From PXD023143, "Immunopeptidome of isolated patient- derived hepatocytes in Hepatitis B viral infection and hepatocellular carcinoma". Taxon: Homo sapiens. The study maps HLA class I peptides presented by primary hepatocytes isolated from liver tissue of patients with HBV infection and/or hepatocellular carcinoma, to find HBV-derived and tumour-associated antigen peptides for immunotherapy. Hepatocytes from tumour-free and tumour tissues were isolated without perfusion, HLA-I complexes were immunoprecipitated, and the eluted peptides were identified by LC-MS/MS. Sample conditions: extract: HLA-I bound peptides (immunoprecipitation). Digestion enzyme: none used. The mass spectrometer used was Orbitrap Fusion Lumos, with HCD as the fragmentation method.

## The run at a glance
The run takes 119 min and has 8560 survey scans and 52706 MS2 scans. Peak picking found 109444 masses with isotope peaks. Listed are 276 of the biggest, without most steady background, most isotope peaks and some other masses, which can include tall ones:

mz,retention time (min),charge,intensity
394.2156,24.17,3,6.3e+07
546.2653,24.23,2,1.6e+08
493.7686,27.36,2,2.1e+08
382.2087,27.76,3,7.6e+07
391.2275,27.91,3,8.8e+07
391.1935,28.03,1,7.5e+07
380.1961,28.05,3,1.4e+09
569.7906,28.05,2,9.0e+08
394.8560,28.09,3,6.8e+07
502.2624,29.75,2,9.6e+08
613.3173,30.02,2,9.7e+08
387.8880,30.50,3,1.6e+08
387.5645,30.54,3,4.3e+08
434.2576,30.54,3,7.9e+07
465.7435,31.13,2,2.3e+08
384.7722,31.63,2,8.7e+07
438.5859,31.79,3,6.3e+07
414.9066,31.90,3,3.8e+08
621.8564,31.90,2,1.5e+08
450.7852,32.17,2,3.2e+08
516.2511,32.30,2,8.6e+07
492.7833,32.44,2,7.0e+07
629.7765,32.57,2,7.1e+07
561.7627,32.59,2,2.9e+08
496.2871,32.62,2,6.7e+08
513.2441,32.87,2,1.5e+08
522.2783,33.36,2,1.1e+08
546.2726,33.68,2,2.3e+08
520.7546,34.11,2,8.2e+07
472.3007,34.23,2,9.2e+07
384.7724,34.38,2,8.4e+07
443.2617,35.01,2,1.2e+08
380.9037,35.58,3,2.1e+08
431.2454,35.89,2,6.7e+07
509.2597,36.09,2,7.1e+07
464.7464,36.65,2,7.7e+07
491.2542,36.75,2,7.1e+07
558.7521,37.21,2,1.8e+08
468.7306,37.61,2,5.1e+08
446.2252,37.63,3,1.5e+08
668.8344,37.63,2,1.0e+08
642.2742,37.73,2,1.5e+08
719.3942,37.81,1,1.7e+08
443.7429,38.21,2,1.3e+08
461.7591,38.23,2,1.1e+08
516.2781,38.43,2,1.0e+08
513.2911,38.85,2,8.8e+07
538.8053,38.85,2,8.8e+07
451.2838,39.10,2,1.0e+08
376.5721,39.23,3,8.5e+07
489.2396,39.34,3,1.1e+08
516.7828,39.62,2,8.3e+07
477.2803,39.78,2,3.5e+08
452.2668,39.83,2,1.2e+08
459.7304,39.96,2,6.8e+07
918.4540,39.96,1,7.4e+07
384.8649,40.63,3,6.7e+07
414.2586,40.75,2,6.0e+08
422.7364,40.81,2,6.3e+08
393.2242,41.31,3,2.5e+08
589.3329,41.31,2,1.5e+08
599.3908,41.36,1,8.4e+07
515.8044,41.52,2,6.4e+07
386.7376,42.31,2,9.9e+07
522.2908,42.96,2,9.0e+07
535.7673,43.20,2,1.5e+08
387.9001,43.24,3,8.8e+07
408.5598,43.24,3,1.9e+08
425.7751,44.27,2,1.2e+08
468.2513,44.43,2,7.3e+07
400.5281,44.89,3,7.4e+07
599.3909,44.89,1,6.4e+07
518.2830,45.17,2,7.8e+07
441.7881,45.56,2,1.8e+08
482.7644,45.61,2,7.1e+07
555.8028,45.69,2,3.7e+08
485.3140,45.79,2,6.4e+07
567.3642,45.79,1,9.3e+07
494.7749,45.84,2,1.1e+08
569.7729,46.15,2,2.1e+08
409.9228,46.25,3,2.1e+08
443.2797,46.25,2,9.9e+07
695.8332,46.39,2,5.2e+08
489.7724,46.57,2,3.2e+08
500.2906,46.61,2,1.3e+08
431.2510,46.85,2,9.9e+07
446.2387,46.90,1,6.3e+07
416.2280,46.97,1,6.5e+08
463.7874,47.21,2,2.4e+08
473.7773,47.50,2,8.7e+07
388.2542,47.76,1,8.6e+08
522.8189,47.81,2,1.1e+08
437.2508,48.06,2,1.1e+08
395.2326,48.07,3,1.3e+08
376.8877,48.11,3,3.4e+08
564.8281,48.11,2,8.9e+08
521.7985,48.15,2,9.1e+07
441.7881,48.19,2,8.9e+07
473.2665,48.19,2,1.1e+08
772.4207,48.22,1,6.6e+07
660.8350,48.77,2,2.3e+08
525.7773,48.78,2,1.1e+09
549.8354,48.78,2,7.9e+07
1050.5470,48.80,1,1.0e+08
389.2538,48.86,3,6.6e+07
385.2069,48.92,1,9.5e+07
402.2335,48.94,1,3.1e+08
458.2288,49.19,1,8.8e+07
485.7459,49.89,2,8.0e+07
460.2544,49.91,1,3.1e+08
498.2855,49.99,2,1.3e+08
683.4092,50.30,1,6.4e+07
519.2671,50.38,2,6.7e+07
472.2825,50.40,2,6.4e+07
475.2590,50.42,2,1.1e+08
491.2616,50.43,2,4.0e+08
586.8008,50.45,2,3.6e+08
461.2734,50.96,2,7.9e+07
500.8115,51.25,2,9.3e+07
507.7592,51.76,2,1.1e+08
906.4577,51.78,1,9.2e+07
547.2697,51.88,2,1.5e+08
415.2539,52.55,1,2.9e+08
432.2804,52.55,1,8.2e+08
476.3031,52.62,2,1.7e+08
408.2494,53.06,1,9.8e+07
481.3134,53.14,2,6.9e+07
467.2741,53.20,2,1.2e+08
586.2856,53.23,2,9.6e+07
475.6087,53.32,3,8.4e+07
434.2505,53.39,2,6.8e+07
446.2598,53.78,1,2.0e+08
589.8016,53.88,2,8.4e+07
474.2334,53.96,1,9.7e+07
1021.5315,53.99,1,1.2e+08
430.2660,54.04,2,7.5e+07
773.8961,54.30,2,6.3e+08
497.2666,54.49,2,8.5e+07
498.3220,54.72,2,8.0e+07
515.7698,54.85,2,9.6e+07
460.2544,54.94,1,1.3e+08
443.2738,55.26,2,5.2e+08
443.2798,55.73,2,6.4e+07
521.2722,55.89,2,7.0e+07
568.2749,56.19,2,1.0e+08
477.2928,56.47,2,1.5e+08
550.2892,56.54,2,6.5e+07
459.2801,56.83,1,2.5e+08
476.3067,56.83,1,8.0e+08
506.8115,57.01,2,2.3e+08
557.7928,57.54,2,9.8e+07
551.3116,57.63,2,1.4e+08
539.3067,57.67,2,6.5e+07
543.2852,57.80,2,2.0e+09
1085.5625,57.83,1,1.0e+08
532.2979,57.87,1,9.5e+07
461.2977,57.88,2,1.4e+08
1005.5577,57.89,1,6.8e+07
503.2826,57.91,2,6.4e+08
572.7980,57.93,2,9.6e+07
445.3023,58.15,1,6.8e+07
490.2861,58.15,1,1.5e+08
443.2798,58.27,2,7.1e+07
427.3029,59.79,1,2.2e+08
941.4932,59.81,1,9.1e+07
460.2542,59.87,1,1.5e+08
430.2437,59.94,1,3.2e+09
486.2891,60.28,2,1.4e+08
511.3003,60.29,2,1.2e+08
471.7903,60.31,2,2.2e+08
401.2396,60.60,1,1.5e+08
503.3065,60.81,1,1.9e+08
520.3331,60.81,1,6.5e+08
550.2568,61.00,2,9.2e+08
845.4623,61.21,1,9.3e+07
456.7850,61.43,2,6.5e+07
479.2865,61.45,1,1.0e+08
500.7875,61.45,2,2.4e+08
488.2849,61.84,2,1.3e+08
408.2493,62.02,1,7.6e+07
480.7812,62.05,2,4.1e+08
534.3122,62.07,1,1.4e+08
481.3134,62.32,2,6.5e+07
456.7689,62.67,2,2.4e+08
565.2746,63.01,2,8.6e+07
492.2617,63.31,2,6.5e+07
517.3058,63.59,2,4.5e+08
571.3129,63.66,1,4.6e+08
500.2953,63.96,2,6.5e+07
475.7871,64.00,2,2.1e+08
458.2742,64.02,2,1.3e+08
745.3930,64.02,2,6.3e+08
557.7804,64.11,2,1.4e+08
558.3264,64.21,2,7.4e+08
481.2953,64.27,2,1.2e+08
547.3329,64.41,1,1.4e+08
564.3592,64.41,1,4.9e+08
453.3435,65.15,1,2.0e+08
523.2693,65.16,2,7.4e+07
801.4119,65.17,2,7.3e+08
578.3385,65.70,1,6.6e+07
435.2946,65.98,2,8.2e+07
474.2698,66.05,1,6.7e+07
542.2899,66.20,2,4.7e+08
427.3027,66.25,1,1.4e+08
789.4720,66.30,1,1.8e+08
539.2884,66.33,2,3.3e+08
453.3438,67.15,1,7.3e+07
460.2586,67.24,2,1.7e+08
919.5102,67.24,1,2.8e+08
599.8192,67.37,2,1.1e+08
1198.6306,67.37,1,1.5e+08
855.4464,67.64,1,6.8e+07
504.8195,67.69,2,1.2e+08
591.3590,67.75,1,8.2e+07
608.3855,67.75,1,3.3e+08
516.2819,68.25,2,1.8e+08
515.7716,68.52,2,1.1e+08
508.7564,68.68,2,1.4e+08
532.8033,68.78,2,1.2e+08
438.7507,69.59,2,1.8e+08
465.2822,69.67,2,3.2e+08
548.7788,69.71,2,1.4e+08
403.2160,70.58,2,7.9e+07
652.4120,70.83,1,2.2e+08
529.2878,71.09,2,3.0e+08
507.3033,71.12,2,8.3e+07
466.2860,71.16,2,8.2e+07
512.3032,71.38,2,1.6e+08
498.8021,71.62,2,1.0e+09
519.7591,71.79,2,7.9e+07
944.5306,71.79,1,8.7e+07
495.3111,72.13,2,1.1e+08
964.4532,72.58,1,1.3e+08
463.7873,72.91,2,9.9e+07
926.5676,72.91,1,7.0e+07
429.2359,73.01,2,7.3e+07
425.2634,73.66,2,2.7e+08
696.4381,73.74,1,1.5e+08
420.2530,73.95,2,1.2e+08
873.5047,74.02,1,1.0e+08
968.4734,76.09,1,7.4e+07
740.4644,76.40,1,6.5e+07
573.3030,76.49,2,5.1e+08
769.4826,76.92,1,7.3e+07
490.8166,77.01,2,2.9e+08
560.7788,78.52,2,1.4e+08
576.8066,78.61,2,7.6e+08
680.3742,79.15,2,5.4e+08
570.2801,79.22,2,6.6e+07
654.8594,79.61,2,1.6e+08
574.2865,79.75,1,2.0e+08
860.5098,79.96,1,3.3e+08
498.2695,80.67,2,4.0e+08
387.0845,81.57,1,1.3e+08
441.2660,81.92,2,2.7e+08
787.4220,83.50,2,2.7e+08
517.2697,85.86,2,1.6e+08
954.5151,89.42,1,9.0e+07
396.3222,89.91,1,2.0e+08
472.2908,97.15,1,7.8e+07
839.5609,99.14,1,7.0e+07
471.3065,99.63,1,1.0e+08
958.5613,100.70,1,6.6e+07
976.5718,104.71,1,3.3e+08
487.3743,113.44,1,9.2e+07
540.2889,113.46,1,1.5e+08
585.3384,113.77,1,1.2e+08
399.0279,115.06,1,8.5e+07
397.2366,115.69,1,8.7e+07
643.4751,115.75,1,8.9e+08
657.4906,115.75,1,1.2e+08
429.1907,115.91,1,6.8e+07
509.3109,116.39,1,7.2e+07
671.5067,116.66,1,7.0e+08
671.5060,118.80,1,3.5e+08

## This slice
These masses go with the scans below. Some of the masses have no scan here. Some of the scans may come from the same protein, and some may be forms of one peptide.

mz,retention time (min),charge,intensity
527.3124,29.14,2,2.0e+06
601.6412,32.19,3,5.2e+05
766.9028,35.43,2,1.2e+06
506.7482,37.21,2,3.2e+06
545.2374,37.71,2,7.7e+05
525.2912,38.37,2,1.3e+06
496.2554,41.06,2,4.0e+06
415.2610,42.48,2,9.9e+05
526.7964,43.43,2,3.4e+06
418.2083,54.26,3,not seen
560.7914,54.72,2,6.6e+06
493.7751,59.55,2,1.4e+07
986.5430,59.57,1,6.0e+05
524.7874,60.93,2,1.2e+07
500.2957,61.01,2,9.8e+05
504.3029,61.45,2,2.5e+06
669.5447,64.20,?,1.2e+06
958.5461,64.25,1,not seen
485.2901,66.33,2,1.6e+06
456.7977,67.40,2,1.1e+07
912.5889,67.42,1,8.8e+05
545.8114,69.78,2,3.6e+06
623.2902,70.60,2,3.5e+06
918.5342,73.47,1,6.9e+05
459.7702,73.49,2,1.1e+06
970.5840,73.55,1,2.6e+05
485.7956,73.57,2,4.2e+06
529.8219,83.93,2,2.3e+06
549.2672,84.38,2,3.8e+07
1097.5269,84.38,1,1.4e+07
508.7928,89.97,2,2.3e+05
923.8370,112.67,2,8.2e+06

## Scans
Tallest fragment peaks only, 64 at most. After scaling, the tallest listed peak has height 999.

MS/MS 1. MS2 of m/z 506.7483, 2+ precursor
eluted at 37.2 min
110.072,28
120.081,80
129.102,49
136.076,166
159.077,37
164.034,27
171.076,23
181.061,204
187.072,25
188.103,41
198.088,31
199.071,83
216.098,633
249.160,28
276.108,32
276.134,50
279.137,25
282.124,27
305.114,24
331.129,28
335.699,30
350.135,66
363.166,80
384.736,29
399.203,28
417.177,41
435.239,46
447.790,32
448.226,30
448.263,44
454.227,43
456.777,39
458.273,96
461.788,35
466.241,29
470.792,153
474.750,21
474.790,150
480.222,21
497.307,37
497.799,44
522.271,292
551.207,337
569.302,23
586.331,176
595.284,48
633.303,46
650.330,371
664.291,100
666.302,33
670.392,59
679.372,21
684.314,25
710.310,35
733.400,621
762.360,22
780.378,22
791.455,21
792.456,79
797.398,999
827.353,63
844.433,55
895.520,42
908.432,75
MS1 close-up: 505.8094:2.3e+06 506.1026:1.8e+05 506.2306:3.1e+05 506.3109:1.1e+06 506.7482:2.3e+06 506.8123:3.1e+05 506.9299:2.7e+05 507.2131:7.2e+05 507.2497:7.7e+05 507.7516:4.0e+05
Fragment ions:
279.137	y2 +M(+15.99)I
435.239	y3 +R
522.271	y4 +S
650.330	y5 +Q
797.398	y6 +F
399.203	y6(2+)
216.098	b2 +SQ
363.166	b3 +F
458.273	y4-CH4SO
586.331	y5-CH4SO
633.303	y5-NH3
733.400	y6-CH4SO
780.378	y6-NH3
908.432	y7-NH3
454.227	y7-H2O(2+)
198.088	b2-H2O
199.071	b2-NH3
188.103	a2
474.750	p-CH4SO(2+)
276.134	internal QF
120.081	F immonium
Putative peptide: SQFQSRM(+15.99)I, 99%
Source protein: Ceramide glucosyltransferase (UGCG, Q16739)

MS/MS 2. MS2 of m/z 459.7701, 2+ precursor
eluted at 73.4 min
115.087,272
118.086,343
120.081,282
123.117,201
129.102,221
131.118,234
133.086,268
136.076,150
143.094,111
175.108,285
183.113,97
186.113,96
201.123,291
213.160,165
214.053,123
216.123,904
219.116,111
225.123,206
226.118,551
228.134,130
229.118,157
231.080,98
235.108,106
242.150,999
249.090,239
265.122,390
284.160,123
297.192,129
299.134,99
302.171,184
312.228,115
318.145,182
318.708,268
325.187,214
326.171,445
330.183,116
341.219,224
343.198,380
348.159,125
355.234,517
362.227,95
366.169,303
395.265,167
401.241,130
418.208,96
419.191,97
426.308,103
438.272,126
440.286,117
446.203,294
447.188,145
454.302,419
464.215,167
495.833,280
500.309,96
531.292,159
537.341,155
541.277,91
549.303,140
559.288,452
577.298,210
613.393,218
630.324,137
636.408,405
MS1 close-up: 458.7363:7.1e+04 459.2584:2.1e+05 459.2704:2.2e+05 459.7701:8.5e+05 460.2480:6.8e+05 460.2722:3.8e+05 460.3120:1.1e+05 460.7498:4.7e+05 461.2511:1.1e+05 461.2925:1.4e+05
Fragment ions:
118.086	y1 +V
265.122	y2 +M(+15.99)
366.169	y3 +T
242.150	b2 +IQ
355.234	b3 +L
454.302	b4 +V
201.123	y2-CH4SO
302.171	y3-CH4SO
348.159	y3-H2O
401.241	y4-CH4SO
500.309	y5-CH4SO
613.393	y6-CH4SO
225.123	b2-NH3
636.408	b6-H2O
426.308	a4
312.228	internal LVV
341.219	internal QLV
440.286	internal QLVV
Putative peptide: IQLVVTM(+15.99)V, 99%
Source protein: Transmembrane protein 161B (TMEM161B, Q8NDZ6)

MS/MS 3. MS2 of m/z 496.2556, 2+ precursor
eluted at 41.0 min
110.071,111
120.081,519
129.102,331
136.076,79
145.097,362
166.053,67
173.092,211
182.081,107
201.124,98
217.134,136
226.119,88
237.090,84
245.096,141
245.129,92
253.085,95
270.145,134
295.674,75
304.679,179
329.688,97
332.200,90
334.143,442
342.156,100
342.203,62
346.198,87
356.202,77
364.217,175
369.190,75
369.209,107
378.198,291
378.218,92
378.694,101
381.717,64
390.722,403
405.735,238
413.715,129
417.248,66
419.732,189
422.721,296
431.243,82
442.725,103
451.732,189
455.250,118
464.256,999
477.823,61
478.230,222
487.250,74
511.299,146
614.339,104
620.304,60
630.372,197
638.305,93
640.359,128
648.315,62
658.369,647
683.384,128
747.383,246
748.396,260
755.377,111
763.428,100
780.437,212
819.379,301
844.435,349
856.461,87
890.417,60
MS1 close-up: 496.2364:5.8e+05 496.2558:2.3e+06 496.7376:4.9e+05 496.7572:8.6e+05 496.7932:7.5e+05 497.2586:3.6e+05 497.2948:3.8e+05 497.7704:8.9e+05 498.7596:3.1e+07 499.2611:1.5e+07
Fragment ions:
237.090	y2 +M(+15.99)A
334.143	y3 +P
648.315	y6 +RGT
747.383	y7 +V
844.435	y8 +P
422.721	y8(2+)
245.129	b2 +FP
658.369	b6
329.688	b6(2+)
378.218	b7(2+) +P
451.732	b8(2+) +M(+15.99)
173.092	y2-CH4SO
270.145	y3-CH4SO
683.384	y7-CH4SO
780.437	y8-CH4SO
390.722	y8-CH4SO(2+)
413.715	y8-H2O(2+)
640.359	b6-H2O
369.209	b7-H2O(2+)
442.725	b8-H2O(2+)
217.134	a2
630.372	a6
464.256	p-CH4SO(2+)
487.250	p-H2O(2+)
511.299	internal PVRGT
120.081	F immonium
Putative peptide: FPVRGTPM(+15.99)A, 99%
Source protein: Nuclear pore complex protein Nup133 (NUP133, Q8WUM0)

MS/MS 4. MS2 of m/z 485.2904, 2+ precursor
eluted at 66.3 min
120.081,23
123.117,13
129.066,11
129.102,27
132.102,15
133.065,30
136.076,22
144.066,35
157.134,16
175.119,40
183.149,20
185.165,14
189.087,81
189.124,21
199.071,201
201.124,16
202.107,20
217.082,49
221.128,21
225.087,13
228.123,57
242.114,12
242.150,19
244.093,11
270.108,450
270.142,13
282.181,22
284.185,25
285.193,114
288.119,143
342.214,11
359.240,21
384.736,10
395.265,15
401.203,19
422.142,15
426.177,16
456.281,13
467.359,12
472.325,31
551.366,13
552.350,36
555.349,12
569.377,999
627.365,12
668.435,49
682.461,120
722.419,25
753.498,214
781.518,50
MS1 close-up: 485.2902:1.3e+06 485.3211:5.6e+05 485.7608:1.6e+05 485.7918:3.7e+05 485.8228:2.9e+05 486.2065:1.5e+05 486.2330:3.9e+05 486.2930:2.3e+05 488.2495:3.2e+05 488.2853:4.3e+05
Fragment ions:
359.240	y3 +LRA
472.325	y4 +I
569.377	y5 +P
285.193	y5(2+)
682.461	y6 +I
753.498	y7 +A
217.082	b2 +SE
288.119	b3 +A
401.203	b4 +I
342.214	y3-NH3
552.350	y5-NH3
199.071	b2-H2O
270.108	b3-H2O
189.087	a2
282.181	internal AIP
395.265	internal AIPI
Putative peptide: SEAIPILRA, 99%
Source protein: Peptidyl-prolyl cis-trans isomerase FKBP8 (FKBP8, Q14318)

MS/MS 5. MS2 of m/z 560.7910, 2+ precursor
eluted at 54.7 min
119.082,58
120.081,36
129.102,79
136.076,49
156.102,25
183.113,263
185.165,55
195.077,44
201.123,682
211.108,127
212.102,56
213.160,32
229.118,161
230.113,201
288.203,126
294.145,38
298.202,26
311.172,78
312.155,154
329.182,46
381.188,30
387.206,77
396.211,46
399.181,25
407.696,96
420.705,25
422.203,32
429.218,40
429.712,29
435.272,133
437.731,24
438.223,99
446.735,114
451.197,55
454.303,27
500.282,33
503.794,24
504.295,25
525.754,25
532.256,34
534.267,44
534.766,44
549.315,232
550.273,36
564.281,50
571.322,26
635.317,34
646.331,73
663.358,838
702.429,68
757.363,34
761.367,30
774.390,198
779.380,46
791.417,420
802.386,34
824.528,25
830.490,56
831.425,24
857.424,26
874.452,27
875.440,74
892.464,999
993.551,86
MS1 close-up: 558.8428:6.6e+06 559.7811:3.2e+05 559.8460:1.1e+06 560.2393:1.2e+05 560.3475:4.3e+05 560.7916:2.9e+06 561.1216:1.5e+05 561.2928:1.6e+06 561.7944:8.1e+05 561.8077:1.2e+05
Fragment ions:
288.203	y2 +RL
435.272	y3 +F
549.315	y4 +N
663.358	y5 +N
791.417	y6 +Q
396.211	y6(2+)
892.464	y7 +T
446.735	y7(2+)
229.118	b2 +EV
646.331	y5-NH3
774.390	y6-NH3
874.452	y7-H2O
875.440	y7-NH3
437.731	y7-H2O(2+)
438.223	y7-NH3(2+)
211.108	b2-H2O
312.155	b3-H2O
201.123	a2
212.102	internal TQ-H2O
230.113	internal TQ
311.172	internal VTQ-H2O
329.182	internal VTQ
120.081	F immonium
Putative peptide: EVTQNNFRL, 99%
Source protein: Inter-alpha-trypsin inhibitor heavy chain H4 (ITIH4, Q14624)

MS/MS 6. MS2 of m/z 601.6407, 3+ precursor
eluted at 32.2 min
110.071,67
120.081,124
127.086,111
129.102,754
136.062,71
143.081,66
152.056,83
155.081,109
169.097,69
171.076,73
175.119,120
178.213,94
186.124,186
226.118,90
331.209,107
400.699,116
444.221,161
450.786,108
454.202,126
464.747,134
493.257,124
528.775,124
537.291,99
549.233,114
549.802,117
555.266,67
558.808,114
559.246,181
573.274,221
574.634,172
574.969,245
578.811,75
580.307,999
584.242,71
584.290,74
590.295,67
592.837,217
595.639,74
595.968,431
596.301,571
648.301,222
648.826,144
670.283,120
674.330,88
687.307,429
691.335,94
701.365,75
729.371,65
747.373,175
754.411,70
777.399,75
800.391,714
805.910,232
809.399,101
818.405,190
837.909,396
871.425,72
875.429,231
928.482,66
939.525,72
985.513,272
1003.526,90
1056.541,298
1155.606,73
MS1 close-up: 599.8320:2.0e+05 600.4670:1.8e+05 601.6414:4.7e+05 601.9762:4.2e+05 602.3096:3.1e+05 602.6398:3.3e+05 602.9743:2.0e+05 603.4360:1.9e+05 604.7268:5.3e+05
Fragment ions:
444.221	y4
559.246	y5 +D
687.307	y6 +Q
800.391	y7 +L
400.699	y7(2+)
928.482	y8 +K
464.747	y8(2+)
985.513	y9 +G
493.257	y9(2+)
1056.541	y10 +A
528.775	y10(2+)
1155.606	y11 +V
701.365	y13(2+) +M(+15.99)V
809.399	y15(2+) +SE
837.909	y16(2+) +G
186.124	b2 +KG
549.233	b5 +SEM(+15.99)
648.301	b6 +V
747.373	b7 +V
818.405	b8 +A
875.429	b9 +G
1003.526	b10 +K
558.808	b11(2+) +L
670.283	y6-NH3
777.399	y15-CH4SO(2+)
805.910	y16-CH4SO(2+)
169.097	b2-NH3
754.411	b8-CH4SO
939.525	b10-CH4SO
549.802	b11-H2O(2+)
580.307	p-CH4SO(3+)
595.639	p-H2O(3+)
595.968	p-NH3(3+)
127.086	internal GP-CO
155.081	internal GP
596.301	p-NH3(3+) iso1
Putative peptide: KGSEM(+15.99)VVAGKLQDRGPD, 99%
Source protein: Inter-alpha-trypsin inhibitor heavy chain H4 (ITIH4, Q14624)

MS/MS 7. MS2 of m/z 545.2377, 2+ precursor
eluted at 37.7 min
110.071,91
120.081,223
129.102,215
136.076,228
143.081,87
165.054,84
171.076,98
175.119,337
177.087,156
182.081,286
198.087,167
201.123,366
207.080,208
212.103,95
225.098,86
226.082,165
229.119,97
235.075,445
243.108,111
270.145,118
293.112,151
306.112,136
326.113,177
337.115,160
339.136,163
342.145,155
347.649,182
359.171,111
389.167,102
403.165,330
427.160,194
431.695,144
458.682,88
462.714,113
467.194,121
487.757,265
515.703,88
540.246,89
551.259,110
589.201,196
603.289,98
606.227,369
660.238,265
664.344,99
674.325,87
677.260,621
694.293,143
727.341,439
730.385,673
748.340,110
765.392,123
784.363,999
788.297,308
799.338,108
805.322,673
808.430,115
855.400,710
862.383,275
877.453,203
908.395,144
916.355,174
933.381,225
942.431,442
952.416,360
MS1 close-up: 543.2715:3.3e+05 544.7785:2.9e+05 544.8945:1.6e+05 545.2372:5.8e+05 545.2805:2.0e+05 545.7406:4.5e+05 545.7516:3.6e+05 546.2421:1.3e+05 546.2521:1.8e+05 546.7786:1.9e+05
Fragment ions:
182.081	y1 +Y
727.341	y5
784.363	y6 +G
855.400	y7 +A
942.431	y8 +S
235.075	b2 +M(+15.99)S
306.112	b3 +A
908.395	b8
293.112	y2-H2O
462.714	y8-H2O(2+)
171.076	b2-CH4SO
207.080	a2
136.076	Y immonium
Putative peptide: M(+15.99)SAGPRYEY, 99%
Source protein: MOB kinase activator 1A (MOB1A, Q9H8S9)

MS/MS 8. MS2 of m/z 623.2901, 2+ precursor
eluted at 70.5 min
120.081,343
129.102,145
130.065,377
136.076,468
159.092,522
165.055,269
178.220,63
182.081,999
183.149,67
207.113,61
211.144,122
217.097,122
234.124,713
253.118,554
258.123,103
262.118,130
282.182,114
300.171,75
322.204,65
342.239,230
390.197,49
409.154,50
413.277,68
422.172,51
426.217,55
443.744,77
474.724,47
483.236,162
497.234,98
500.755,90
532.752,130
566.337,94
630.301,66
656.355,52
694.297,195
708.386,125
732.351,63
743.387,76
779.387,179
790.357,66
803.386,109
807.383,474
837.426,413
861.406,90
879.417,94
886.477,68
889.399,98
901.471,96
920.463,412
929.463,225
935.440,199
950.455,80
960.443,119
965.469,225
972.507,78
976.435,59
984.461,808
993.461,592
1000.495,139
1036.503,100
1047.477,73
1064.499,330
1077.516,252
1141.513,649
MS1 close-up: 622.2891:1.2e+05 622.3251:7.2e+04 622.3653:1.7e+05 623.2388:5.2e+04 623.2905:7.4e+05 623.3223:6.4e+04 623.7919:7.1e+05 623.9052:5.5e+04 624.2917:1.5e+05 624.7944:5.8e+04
Fragment ions:
182.081	y1 +Y
253.118	y2 +A
708.386	y5 +RLW
837.426	y6 +E
984.461	y7 +M(+15.99)
262.118	b2 +NF
409.154	b3 +M(+15.99)
694.297	b5 +ER
807.383	b6 +L
993.461	b7 +W
497.234	b7(2+)
1064.499	b8 +A
532.752	b8(2+)
920.463	y7-CH4SO
630.301	b5-CH4SO
743.387	b6-CH4SO
790.357	b6-NH3
929.463	b7-CH4SO
976.435	b7-NH3
1000.495	b8-CH4SO
1047.477	b8-NH3
234.124	a2
779.387	a6
965.469	a7
1036.503	a8
258.123	internal WA
300.171	internal LW
120.081	F immonium
136.076	Y immonium
159.092	W immonium
Putative peptide: NFM(+15.99)ERLWAY, 99%
Source protein: Inter-alpha-trypsin inhibitor heavy chain H4 (ITIH4, Q14624)

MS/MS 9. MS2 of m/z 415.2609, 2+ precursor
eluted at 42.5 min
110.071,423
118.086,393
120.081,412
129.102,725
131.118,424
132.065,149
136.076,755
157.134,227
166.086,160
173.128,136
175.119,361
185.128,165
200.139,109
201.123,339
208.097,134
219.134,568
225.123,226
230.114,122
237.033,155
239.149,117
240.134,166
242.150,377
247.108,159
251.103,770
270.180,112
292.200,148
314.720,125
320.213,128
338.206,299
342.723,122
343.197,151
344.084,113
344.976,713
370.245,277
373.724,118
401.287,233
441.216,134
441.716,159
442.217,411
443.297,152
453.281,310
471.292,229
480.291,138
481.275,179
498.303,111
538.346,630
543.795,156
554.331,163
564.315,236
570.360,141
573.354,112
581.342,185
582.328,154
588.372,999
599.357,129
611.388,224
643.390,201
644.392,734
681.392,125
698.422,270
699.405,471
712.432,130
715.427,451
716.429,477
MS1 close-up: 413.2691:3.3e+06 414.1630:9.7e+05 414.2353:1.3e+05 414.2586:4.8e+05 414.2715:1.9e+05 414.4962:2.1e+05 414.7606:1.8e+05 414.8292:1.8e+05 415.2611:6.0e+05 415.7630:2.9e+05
Fragment ions:
118.086	y1 +V
219.134	y2 +T
588.372	y6
716.429	y7 +Q
242.150	b2 +LQ
370.245	b3 +K
498.303	b5 +AG
611.388	b6 +L
712.432	b7 +T
201.123	y2-H2O
570.360	y6-H2O
698.422	y7-H2O
699.405	y7-NH3
225.123	b2-NH3
480.291	b5-H2O
481.275	b5-NH3
343.197	internal AGLT
Putative peptide: LQKAGLTV, 85%; alternatively IQQKLTV, 10%
More than one sequence is compatible with the scan.
Source protein: 3-ketoacyl-CoA thiolase, peroxisomal (ACAA1, P09110)

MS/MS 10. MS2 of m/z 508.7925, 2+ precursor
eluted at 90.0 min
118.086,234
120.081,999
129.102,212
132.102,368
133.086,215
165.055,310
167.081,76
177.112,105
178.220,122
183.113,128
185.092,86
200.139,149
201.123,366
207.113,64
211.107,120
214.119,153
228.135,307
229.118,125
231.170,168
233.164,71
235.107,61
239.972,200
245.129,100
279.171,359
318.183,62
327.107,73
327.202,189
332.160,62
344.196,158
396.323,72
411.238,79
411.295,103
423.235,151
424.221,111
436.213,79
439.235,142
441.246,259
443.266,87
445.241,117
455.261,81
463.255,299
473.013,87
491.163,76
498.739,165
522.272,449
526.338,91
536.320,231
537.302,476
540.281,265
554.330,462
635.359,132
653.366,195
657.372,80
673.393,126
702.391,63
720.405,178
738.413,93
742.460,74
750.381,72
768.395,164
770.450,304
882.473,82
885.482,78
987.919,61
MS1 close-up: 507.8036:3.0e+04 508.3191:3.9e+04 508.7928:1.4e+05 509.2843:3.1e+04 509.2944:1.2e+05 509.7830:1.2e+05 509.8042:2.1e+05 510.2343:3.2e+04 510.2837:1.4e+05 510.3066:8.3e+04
Fragment ions:
132.102	y1 +I
279.171	y2 +F
463.255	y4 +PS
228.135	b2 +QV
327.202	b3 +V
441.246	b4 +N
554.330	b5 +I
738.413	b7 +PS
885.482	b8 +F
445.241	y4-H2O
211.107	b2-NH3
423.235	b4-H2O
424.221	b4-NH3
536.320	b5-H2O
537.302	b5-NH3
720.405	b7-H2O
200.139	a2
526.338	a5
167.081	internal PS-H2O
185.092	internal PS
207.113	internal SF-CO
214.119	internal VN
235.107	internal SF
332.160	internal PSF
120.081	F immonium
Putative peptide: QVVNIPSFI, 99%
Source protein: Small ribosomal subunit protein uS4 (RPS9, P46781)

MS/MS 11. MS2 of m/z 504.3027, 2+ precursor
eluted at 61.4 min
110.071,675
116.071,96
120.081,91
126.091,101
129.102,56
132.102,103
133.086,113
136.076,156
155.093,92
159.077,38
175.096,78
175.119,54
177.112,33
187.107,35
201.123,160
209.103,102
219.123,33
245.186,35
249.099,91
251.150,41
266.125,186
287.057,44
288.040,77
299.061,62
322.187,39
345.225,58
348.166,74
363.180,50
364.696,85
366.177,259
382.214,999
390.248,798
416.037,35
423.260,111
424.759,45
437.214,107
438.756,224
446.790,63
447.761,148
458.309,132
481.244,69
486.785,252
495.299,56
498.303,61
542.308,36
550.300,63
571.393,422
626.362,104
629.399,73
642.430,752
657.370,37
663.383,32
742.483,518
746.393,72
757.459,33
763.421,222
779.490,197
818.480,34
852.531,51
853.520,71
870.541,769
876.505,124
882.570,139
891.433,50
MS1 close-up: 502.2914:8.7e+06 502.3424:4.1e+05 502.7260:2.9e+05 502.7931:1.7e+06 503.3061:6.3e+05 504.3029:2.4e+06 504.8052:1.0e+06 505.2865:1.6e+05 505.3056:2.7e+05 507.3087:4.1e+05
Fragment ions:
175.119	y1 +R
345.225	y3 +LG
458.309	y4 +I
571.393	y5 +L
642.430	y6 +A
779.490	y7 +H
390.248	y7(2+)
446.790	y8(2+) +I
366.177	b3 +DIH
437.214	b4 +A
550.300	b5 +L
663.383	b6 +I
348.166	b3-H2O
201.123	a2
495.299	p-H2O(2+)
322.187	internal IHA
110.071	H immonium
Putative peptide: DIHALILGR, 60%; alternatively HLDALLRGL, 30%
More than one sequence is compatible with the scan.

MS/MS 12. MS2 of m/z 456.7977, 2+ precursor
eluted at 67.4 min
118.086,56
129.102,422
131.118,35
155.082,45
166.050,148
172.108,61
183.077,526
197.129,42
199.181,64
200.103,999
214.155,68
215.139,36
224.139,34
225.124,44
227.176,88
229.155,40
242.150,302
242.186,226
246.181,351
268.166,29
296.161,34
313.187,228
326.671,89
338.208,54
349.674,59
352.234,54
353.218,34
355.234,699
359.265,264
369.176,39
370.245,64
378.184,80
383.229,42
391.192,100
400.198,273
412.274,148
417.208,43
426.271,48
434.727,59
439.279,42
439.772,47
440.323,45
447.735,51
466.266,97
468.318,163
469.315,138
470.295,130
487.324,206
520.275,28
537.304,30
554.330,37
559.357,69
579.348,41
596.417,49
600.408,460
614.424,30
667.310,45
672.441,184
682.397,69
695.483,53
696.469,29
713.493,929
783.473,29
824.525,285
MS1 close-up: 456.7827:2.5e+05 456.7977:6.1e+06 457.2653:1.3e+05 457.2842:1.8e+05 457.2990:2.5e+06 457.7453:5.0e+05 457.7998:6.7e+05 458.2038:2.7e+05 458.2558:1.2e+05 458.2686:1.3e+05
Fragment ions:
118.086	y1 +V
246.181	y2 +K
359.265	y3 +L
487.324	y4 +Q
600.408	y5 +L
713.493	y6 +L
200.103	b2 +AQ
313.187	b3 +L
426.271	b4 +L
554.330	b5 +Q
229.155	y2-NH3
469.315	y4-H2O
470.295	y4-NH3
696.469	y6-NH3
824.525	y7-NH3
183.077	b2-NH3
296.161	b3-NH3
537.304	b5-NH3
172.108	a2
199.181	internal LL-CO
214.155	internal QL-CO
227.176	internal LL
242.150	internal QL
242.186	internal LK
355.234	internal QLL
370.245	internal QLK
468.318	internal LLQL
Putative peptide: AQLLQLKV, 99%
Source protein: Peptidyl-prolyl cis-trans isomerase FKBP8 (FKBP8, Q14318)

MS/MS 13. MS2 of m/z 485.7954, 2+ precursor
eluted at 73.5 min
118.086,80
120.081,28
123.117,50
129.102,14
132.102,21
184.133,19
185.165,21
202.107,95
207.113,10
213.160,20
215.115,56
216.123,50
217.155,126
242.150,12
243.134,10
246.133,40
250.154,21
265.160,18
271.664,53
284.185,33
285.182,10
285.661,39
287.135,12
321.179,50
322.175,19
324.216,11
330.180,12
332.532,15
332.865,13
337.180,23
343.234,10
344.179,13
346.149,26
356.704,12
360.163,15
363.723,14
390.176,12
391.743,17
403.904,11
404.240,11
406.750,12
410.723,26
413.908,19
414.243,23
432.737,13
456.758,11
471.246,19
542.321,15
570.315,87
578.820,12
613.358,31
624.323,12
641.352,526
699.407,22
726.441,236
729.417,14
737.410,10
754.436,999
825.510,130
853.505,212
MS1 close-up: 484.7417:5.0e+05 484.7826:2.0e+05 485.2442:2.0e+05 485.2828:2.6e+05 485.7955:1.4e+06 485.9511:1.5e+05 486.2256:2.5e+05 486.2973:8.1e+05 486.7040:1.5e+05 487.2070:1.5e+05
Fragment ions:
118.086	y1 +V
217.155	y2 +V
471.246	b3 +RQW
570.315	b4 +V
285.661	b4(2+)
641.352	b5 +A
321.179	b5(2+)
754.436	b6 +L
853.505	b7 +V
624.323	b5-NH3
737.410	b6-NH3
542.321	a4
613.358	a5
726.441	a6
825.510	a7
185.165	internal LV-CO
213.160	internal LV
Putative peptide: RQWVALVV, 95%
Source protein: Puromycin-sensitive aminopeptidase (NPEPPS, P55786) (or a close relative)

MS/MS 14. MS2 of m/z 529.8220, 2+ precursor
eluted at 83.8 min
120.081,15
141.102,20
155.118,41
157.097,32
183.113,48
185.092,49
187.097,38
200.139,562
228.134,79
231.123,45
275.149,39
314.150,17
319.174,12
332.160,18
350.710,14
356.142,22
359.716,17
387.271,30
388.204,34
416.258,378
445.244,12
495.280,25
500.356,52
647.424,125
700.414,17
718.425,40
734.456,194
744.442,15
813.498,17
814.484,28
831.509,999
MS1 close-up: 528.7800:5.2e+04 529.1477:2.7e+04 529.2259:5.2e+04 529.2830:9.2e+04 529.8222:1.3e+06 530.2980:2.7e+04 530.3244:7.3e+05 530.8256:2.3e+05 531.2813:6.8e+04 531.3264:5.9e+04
Fragment ions:
387.271	y3 +VRL
500.356	y4 +I
647.424	y5 +F
734.456	y6 +S
831.509	y7 +P
416.258	y7(2+)
228.134	b2 +NI
813.498	y7-H2O
814.484	y7-NH3
200.139	a2
157.097	internal PS-CO
185.092	internal PS
314.150	internal PSF-H2O
332.160	internal PSF
445.244	internal IPSF
700.414	internal PSFIVR
120.081	F immonium
Putative peptide: NIPSFIVRL, 99%
Source protein: Small ribosomal subunit protein uS4 (RPS9, P46781)

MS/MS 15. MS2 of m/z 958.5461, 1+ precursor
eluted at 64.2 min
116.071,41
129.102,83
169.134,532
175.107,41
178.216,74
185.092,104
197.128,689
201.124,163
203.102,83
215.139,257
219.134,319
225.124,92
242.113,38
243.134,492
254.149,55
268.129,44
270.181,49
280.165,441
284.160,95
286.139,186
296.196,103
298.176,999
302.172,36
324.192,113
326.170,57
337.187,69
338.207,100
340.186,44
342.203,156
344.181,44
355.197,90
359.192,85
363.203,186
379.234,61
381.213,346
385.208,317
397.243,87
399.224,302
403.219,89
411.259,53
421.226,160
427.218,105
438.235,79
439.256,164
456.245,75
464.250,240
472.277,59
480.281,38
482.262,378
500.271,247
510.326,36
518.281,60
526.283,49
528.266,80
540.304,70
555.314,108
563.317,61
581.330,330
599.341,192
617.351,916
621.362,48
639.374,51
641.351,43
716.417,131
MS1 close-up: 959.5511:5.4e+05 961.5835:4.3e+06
Fragment ions:
219.134	y2 +TV
421.226	y4 +TT
617.351	y6 +PV
716.417	y7 +V
243.134	b2 +EI
342.203	b3 +V
439.256	b4 +P
639.374	b6 +VT
201.124	y2-H2O
302.172	y3-H2O
403.219	y4-H2O
599.341	y6-H2O
621.362	b6-H2O
215.139	a2
411.259	a4
280.165	internal PVT-H2O
296.196	internal VPV
298.176	internal PVT
397.243	internal VPVT
399.224	internal PVTT
500.271	internal PVTTT
Putative peptide: EIVPVTTTV, 95%
Source protein: 3-ketoacyl-CoA thiolase, peroxisomal (ACAA1, P09110)

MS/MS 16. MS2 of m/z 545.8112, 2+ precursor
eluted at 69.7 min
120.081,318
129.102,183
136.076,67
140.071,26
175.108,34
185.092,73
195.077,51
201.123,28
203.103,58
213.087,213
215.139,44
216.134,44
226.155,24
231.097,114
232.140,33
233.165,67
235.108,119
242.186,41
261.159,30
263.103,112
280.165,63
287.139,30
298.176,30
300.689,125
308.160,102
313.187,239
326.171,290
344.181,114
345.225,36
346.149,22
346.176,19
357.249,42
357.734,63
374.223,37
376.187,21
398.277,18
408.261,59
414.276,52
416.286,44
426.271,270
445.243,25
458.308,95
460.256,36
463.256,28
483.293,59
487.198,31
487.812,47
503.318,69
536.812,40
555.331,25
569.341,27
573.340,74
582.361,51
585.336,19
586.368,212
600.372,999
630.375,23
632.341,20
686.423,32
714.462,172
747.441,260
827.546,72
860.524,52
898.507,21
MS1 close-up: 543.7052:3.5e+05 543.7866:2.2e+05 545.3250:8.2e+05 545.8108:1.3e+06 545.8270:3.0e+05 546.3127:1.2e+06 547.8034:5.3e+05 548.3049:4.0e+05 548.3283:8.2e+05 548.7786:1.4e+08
Fragment ions:
175.108	y2 +GV
416.286	y4 +KI
503.318	y5 +S
600.372	y6 +P
300.689	y6(2+)
747.441	y7 +F
374.223	y7(2+)
860.524	y8 +L
231.097	b2 +ET
344.181	b3 +L
398.277	y4-H2O
582.361	y6-H2O
213.087	b2-H2O
326.171	b3-H2O
898.507	b8-H2O
203.103	a2
185.092	internal PS
215.139	internal TL
216.134	internal SK
233.165	internal LF-CO
242.186	internal KI
261.159	internal LF
313.187	internal PSK
426.271	internal PSKI
445.243	internal LFPS
460.256	internal FPSK
483.293	internal PSKIG
120.081	F immonium
Putative peptide: ETLFPSKIGV, 99%
Source protein: MOB kinase activator 1A (MOB1A, Q9H8S9) (or a close relative)
Probably mixed in: DFLKQIIGR, 2+, precursor 545.32. Ions: y2 232.140, b2 263.103, y3 345.225, b3 376.187, y4 458.308, y5 586.368, b5 632.341, y6 714.462, y7 827.546

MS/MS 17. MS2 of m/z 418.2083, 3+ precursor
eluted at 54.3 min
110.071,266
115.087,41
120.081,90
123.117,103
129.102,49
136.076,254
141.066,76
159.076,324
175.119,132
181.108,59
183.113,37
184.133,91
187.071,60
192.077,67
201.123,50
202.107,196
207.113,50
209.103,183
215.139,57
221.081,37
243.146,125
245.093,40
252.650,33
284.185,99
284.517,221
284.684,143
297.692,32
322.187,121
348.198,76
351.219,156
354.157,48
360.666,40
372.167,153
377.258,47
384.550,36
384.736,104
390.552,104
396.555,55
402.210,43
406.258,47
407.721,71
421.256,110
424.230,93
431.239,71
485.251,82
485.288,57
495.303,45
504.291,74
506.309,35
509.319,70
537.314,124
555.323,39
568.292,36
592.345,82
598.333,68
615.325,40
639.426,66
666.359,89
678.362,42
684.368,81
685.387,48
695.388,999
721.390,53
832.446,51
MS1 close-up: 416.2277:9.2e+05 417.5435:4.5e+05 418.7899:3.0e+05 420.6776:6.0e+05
Fragment ions:
175.119	y1 +R
485.251	y3 +FY
598.333	y4 +L
695.388	y5 +P
348.198	y5(2+)
832.446	y6 +H
187.071	b2 +DA
678.362	y5-NH3
159.076	a2
372.167	internal YAH
110.071	H immonium
120.081	F immonium
136.076	Y immonium
Putative peptide: DAYAHPLFYR, 98%
Source protein: cGMP-dependent 3',5'-cyclic phosphodiesterase (PDE2A, O00408)

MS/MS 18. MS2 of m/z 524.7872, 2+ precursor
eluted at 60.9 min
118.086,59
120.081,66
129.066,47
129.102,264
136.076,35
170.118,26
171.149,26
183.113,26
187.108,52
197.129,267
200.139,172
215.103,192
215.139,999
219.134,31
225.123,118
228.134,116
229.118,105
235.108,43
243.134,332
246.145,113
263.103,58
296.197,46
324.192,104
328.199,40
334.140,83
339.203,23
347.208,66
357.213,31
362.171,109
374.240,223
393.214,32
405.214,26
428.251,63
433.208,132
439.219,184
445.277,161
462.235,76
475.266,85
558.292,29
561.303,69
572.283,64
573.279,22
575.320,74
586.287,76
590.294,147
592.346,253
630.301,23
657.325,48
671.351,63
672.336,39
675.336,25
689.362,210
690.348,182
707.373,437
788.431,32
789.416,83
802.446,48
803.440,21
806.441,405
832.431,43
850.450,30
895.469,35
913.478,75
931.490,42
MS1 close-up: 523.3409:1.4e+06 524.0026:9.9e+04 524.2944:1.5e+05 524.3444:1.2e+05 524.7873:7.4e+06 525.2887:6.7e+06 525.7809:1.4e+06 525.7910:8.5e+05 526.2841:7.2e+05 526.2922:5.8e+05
Fragment ions:
118.086	y1 +V
246.145	y2 +Q
374.240	y3 +K
445.277	y4 +A
592.346	y5 +F
707.373	y6 +D
806.441	y7 +V
243.134	b2 +EI
675.336	b6
931.490	b8 +KQ
228.134	y2-H2O
229.118	y2-NH3
357.213	y3-NH3
428.251	y4-NH3
575.320	y5-NH3
689.362	y6-H2O
690.348	y6-NH3
788.431	y7-H2O
789.416	y7-NH3
225.123	b2-H2O
324.192	b3-H2O
439.219	b4-H2O
586.287	b5-H2O
657.325	b6-H2O
393.214	b7-H2O(2+)
913.478	b8-H2O
215.139	a2
187.108	internal VD-CO
200.139	internal AK
215.103	internal VD
235.108	internal DF-CO
263.103	internal DF
328.199	internal AKQ
334.140	internal DFA
347.208	internal FAK
362.171	internal VDF
433.208	internal VDFA
462.235	internal DFAK
475.266	internal FAKQ
120.081	F immonium
Putative peptide: EIVDFAKQV, 99%
Source protein: Oxysterols receptor LXR-beta (NR1H2, P55055)

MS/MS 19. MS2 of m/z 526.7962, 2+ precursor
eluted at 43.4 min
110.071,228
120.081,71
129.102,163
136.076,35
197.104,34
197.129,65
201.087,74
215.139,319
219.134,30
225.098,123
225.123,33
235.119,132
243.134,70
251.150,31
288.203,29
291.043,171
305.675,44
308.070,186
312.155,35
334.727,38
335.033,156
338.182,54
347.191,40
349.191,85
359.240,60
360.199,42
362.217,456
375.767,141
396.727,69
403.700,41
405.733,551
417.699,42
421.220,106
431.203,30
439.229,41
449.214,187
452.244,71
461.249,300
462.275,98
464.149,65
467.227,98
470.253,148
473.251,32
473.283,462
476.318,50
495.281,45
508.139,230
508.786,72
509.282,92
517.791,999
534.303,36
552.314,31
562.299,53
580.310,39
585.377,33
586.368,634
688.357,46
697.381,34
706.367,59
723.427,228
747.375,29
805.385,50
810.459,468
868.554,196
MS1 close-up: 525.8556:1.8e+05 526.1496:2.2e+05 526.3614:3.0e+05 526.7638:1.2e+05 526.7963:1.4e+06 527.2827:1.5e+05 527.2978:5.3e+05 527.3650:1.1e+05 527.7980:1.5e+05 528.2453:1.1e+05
Fragment ions:
288.203	y2 +RL
359.240	y3 +A
473.283	y4 +N
586.368	y5 +I
723.427	y6 +H
362.217	y6(2+)
810.459	y7 +S
405.733	y7(2+)
462.275	y8(2+) +L
243.134	b2 +EL
467.227	b4 +SH
580.310	b5 +I
461.249	b8(2+) +NAR
396.727	y7-H2O(2+)
225.123	b2-H2O
312.155	b3-H2O
449.214	b4-H2O
562.299	b5-H2O
747.375	b7-H2O
452.244	b8-H2O(2+)
215.139	a2
439.229	a4
552.314	a5
517.791	p-H2O(2+)
197.104	internal SH-CO
225.098	internal SH
251.150	internal HI
338.182	internal LSH
110.071	H immonium
Putative peptide: ELSHINARL, 99%
Source protein: E3 ubiquitin-protein ligase TRAF7 (TRAF7, Q6Q0C0)

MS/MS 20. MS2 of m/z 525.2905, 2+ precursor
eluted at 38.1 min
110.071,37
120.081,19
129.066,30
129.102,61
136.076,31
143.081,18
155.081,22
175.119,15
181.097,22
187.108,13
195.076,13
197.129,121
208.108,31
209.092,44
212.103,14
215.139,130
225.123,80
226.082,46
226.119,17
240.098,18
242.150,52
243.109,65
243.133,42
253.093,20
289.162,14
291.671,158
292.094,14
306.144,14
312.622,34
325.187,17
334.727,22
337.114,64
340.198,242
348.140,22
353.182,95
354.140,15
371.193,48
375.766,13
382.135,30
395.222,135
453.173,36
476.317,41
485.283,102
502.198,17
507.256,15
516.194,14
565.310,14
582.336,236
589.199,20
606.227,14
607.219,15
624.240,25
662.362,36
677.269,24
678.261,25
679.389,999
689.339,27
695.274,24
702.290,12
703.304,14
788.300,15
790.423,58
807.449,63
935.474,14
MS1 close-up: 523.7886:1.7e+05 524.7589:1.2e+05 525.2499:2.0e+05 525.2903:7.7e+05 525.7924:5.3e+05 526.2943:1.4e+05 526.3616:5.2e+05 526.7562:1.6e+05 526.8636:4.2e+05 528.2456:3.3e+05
Fragment ions:
175.119	y1 +R
289.162	y2 +N
485.283	y4 +PV
582.336	y5 +P
291.671	y5(2+)
679.389	y6 +P
340.198	y6(2+)
807.449	y7 +Q
243.133	b2 +EI
371.193	b3 +Q
565.310	y5-NH3
790.423	y7-NH3
225.123	b2-H2O
353.182	b3-H2O
215.139	a2
197.129	internal PV
226.119	internal QP
242.150	internal IQ
Putative peptide: EIQPPPVNR, 99%
Source protein: GRB2-associated-binding protein 2 (GAB2, Q9UQC2)

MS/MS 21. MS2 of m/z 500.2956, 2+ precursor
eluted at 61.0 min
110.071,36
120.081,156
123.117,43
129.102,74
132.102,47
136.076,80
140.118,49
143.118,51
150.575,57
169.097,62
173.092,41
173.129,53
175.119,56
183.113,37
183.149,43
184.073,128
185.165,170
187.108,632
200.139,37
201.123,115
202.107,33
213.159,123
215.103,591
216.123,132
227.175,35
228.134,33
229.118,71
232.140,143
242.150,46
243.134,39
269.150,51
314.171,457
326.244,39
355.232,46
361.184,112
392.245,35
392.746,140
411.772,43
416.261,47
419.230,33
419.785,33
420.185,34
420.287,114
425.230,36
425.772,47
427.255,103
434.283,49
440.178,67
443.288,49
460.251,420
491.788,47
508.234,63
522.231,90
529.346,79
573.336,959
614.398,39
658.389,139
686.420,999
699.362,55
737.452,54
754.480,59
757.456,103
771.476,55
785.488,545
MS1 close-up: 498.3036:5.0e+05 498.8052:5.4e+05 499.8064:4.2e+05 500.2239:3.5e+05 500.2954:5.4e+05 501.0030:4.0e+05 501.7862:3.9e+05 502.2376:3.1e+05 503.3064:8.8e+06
Fragment ions:
175.119	y1 +R
232.140	y2 +G
361.184	y3 +E
460.251	y4 +V
573.336	y5 +L
686.420	y6 +I
785.488	y7 +V
215.103	b2 +DV
314.171	b3 +V
427.255	b4 +I
187.108	a2
185.165	internal VI-CO
201.123	internal VE-CO
213.159	internal VI
227.175	internal IL
229.118	internal VE
326.244	internal VIL
Putative peptide: DVVILVEGR, 99%
Source protein: Zinc finger and BTB domain-containing protein 7A (ZBTB7A, O95365)

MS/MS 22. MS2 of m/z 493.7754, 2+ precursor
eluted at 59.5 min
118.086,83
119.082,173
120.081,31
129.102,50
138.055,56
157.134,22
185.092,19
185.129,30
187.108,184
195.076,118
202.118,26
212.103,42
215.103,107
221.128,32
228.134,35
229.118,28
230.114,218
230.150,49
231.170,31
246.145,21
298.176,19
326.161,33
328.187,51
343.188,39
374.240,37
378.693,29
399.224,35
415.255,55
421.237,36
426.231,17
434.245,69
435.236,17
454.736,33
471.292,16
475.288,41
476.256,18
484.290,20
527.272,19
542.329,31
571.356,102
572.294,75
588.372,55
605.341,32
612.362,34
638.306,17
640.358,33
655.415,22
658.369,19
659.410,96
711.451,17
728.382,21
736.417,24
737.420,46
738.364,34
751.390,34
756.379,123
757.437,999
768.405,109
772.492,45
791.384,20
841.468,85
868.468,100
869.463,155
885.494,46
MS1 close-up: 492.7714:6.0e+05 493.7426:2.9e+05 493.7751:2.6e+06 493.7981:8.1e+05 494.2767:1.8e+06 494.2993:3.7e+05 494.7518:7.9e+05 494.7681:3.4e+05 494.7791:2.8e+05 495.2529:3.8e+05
Fragment ions:
118.086	y1 +V
231.170	y2 +L
415.255	y4 +PS
571.356	y5 +R
757.437	y6 +W
885.494	y7 +Q
230.114	b2 +TQ
572.294	b4 +WR
756.379	b6 +PS
378.693	b6(2+)
869.463	b7 +L
435.236	b7(2+)
868.468	y7-NH3
434.245	y7-H2O(2+)
212.103	b2-H2O
738.364	b6-H2O
426.231	b7-H2O(2+)
202.118	a2
728.382	a6
841.468	a7
185.092	internal PS
298.176	internal PSL
343.188	internal WR
527.272	internal WRPS
Putative peptide: TQWRPSLV, 99%
Source protein: Inter-alpha-trypsin inhibitor heavy chain H4 (ITIH4, Q14624)

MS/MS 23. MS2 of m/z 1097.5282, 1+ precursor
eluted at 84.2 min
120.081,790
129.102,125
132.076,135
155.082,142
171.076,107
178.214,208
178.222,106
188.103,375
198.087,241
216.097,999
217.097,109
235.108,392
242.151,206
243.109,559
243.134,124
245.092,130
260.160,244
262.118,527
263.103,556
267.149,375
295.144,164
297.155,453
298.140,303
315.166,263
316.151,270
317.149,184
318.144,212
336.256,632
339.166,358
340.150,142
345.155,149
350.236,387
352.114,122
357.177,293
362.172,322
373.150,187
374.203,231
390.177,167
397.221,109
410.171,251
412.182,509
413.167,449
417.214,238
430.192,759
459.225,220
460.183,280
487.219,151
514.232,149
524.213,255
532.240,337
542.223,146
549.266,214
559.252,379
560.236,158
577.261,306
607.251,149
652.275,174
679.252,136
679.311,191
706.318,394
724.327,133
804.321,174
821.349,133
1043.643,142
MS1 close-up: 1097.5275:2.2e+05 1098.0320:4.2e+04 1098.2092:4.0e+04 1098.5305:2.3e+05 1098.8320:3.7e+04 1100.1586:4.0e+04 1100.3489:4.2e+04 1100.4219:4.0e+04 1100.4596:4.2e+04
Fragment ions:
260.160	y2 +QI
374.203	y3 +N
216.097	b2 +NT
315.166	b3 +V
430.192	b4 +D
577.261	b5 +F
724.327	b6 +F
242.151	y2-H2O
412.182	b4-H2O
413.167	b4-NH3
559.252	b5-H2O
560.236	b5-NH3
706.318	b6-H2O
821.349	b7-NH3
188.103	a2
549.266	a5
298.140	internal TVD-H2O
316.151	internal TVD
362.172	internal VDF
390.177	internal FNQ
410.171	internal DFF
524.213	internal DFFN
120.081	F immonium
Putative peptide: NTVDFFNQI, 98%
Source protein: MOB kinase activator 1A (MOB1A, Q9H8S9) (or a close relative)

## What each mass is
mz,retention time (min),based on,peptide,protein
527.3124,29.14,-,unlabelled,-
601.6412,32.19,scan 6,KGSEM(+15.99)VVAGKLQDRGPD,ITIH4
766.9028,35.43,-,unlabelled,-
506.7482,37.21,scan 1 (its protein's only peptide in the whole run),SQFQSRM(+15.99)I,UGCG (rests on one peptide)
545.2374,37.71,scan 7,M(+15.99)SAGPRYEY,MOB1A
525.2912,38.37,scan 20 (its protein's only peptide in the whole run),EIQPPPVNR,GAB2 (rests on one peptide)
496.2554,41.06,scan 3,FPVRGTPM(+15.99)A,NUP133
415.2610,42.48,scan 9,LQKAGLTV,ACAA1
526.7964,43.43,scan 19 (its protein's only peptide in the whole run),ELSHINARL,TRAF7 (rests on one peptide)
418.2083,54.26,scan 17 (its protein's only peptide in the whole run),DAYAHPLFYR,PDE2A (rests on one peptide)
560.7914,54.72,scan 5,EVTQNNFRL,ITIH4
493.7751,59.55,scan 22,TQWRPSLV,ITIH4
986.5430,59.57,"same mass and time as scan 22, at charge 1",TQWRPSLV,ITIH4
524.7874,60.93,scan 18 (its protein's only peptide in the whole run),EIVDFAKQV,NR1H2 (rests on one peptide)
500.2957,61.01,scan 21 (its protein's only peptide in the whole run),DVVILVEGR,ZBTB7A (rests on one peptide)
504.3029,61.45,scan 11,DIHALILGR (uncertain),-
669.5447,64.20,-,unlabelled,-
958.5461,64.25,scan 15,EIVPVTTTV,ACAA1
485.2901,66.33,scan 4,SEAIPILRA,FKBP8
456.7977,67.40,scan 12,AQLLQLKV,FKBP8
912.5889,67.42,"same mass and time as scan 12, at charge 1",AQLLQLKV,FKBP8
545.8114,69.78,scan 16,ETLFPSKIGV,MOB1A (or a close relative)
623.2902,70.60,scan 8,NFM(+15.99)ERLWAY,ITIH4
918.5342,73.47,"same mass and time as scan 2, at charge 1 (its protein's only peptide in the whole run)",IQLVVTM(+15.99)V,TMEM161B (rests on one peptide)
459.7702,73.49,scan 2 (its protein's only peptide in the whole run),IQLVVTM(+15.99)V,TMEM161B (rests on one peptide)
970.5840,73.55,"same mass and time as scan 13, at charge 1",RQWVALVV,NPEPPS (or a close relative)
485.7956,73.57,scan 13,RQWVALVV,NPEPPS (or a close relative)
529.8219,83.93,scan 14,NIPSFIVRL,RPS9
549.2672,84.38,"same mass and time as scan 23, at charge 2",NTVDFFNQI,MOB1A (or a close relative)
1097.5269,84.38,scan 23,NTVDFFNQI,MOB1A (or a close relative)
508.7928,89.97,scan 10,QVVNIPSFI,RPS9
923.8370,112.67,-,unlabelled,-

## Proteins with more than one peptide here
- Scans 4 and 12: 2 peptides of Peptidyl-prolyl cis-trans isomerase FKBP8 (FKBP8, Q14318). These scans cover residues 265-272 and 323-331 of its 412 residues.
- Scans 5, 6, 8 and 22: 4 peptides of Inter-alpha-trypsin inhibitor heavy chain H4 (ITIH4, Q14624). These scans cover residues 320-327, 476-484, 487-503 and 542-550 of its 930 residues.
- Scans 7, 16 and 23: 3 peptides of MOB kinase activator 1A (MOB1A, Q9H8S9). These scans cover residues 60-68, 87-95 and 129-138 of its 216 residues. 2 of the peptides could also come from a close relative.
- Scans 9 and 15: 2 peptides of 3-ketoacyl-CoA thiolase, peroxisomal (ACAA1, P09110). These scans cover residues 222-230 and 329-336 of its 424 residues.
- Scans 10 and 14: 2 peptides of Small ribosomal subunit protein uS4 (RPS9, P46781). These scans cover residues 140-151 of its 194 residues.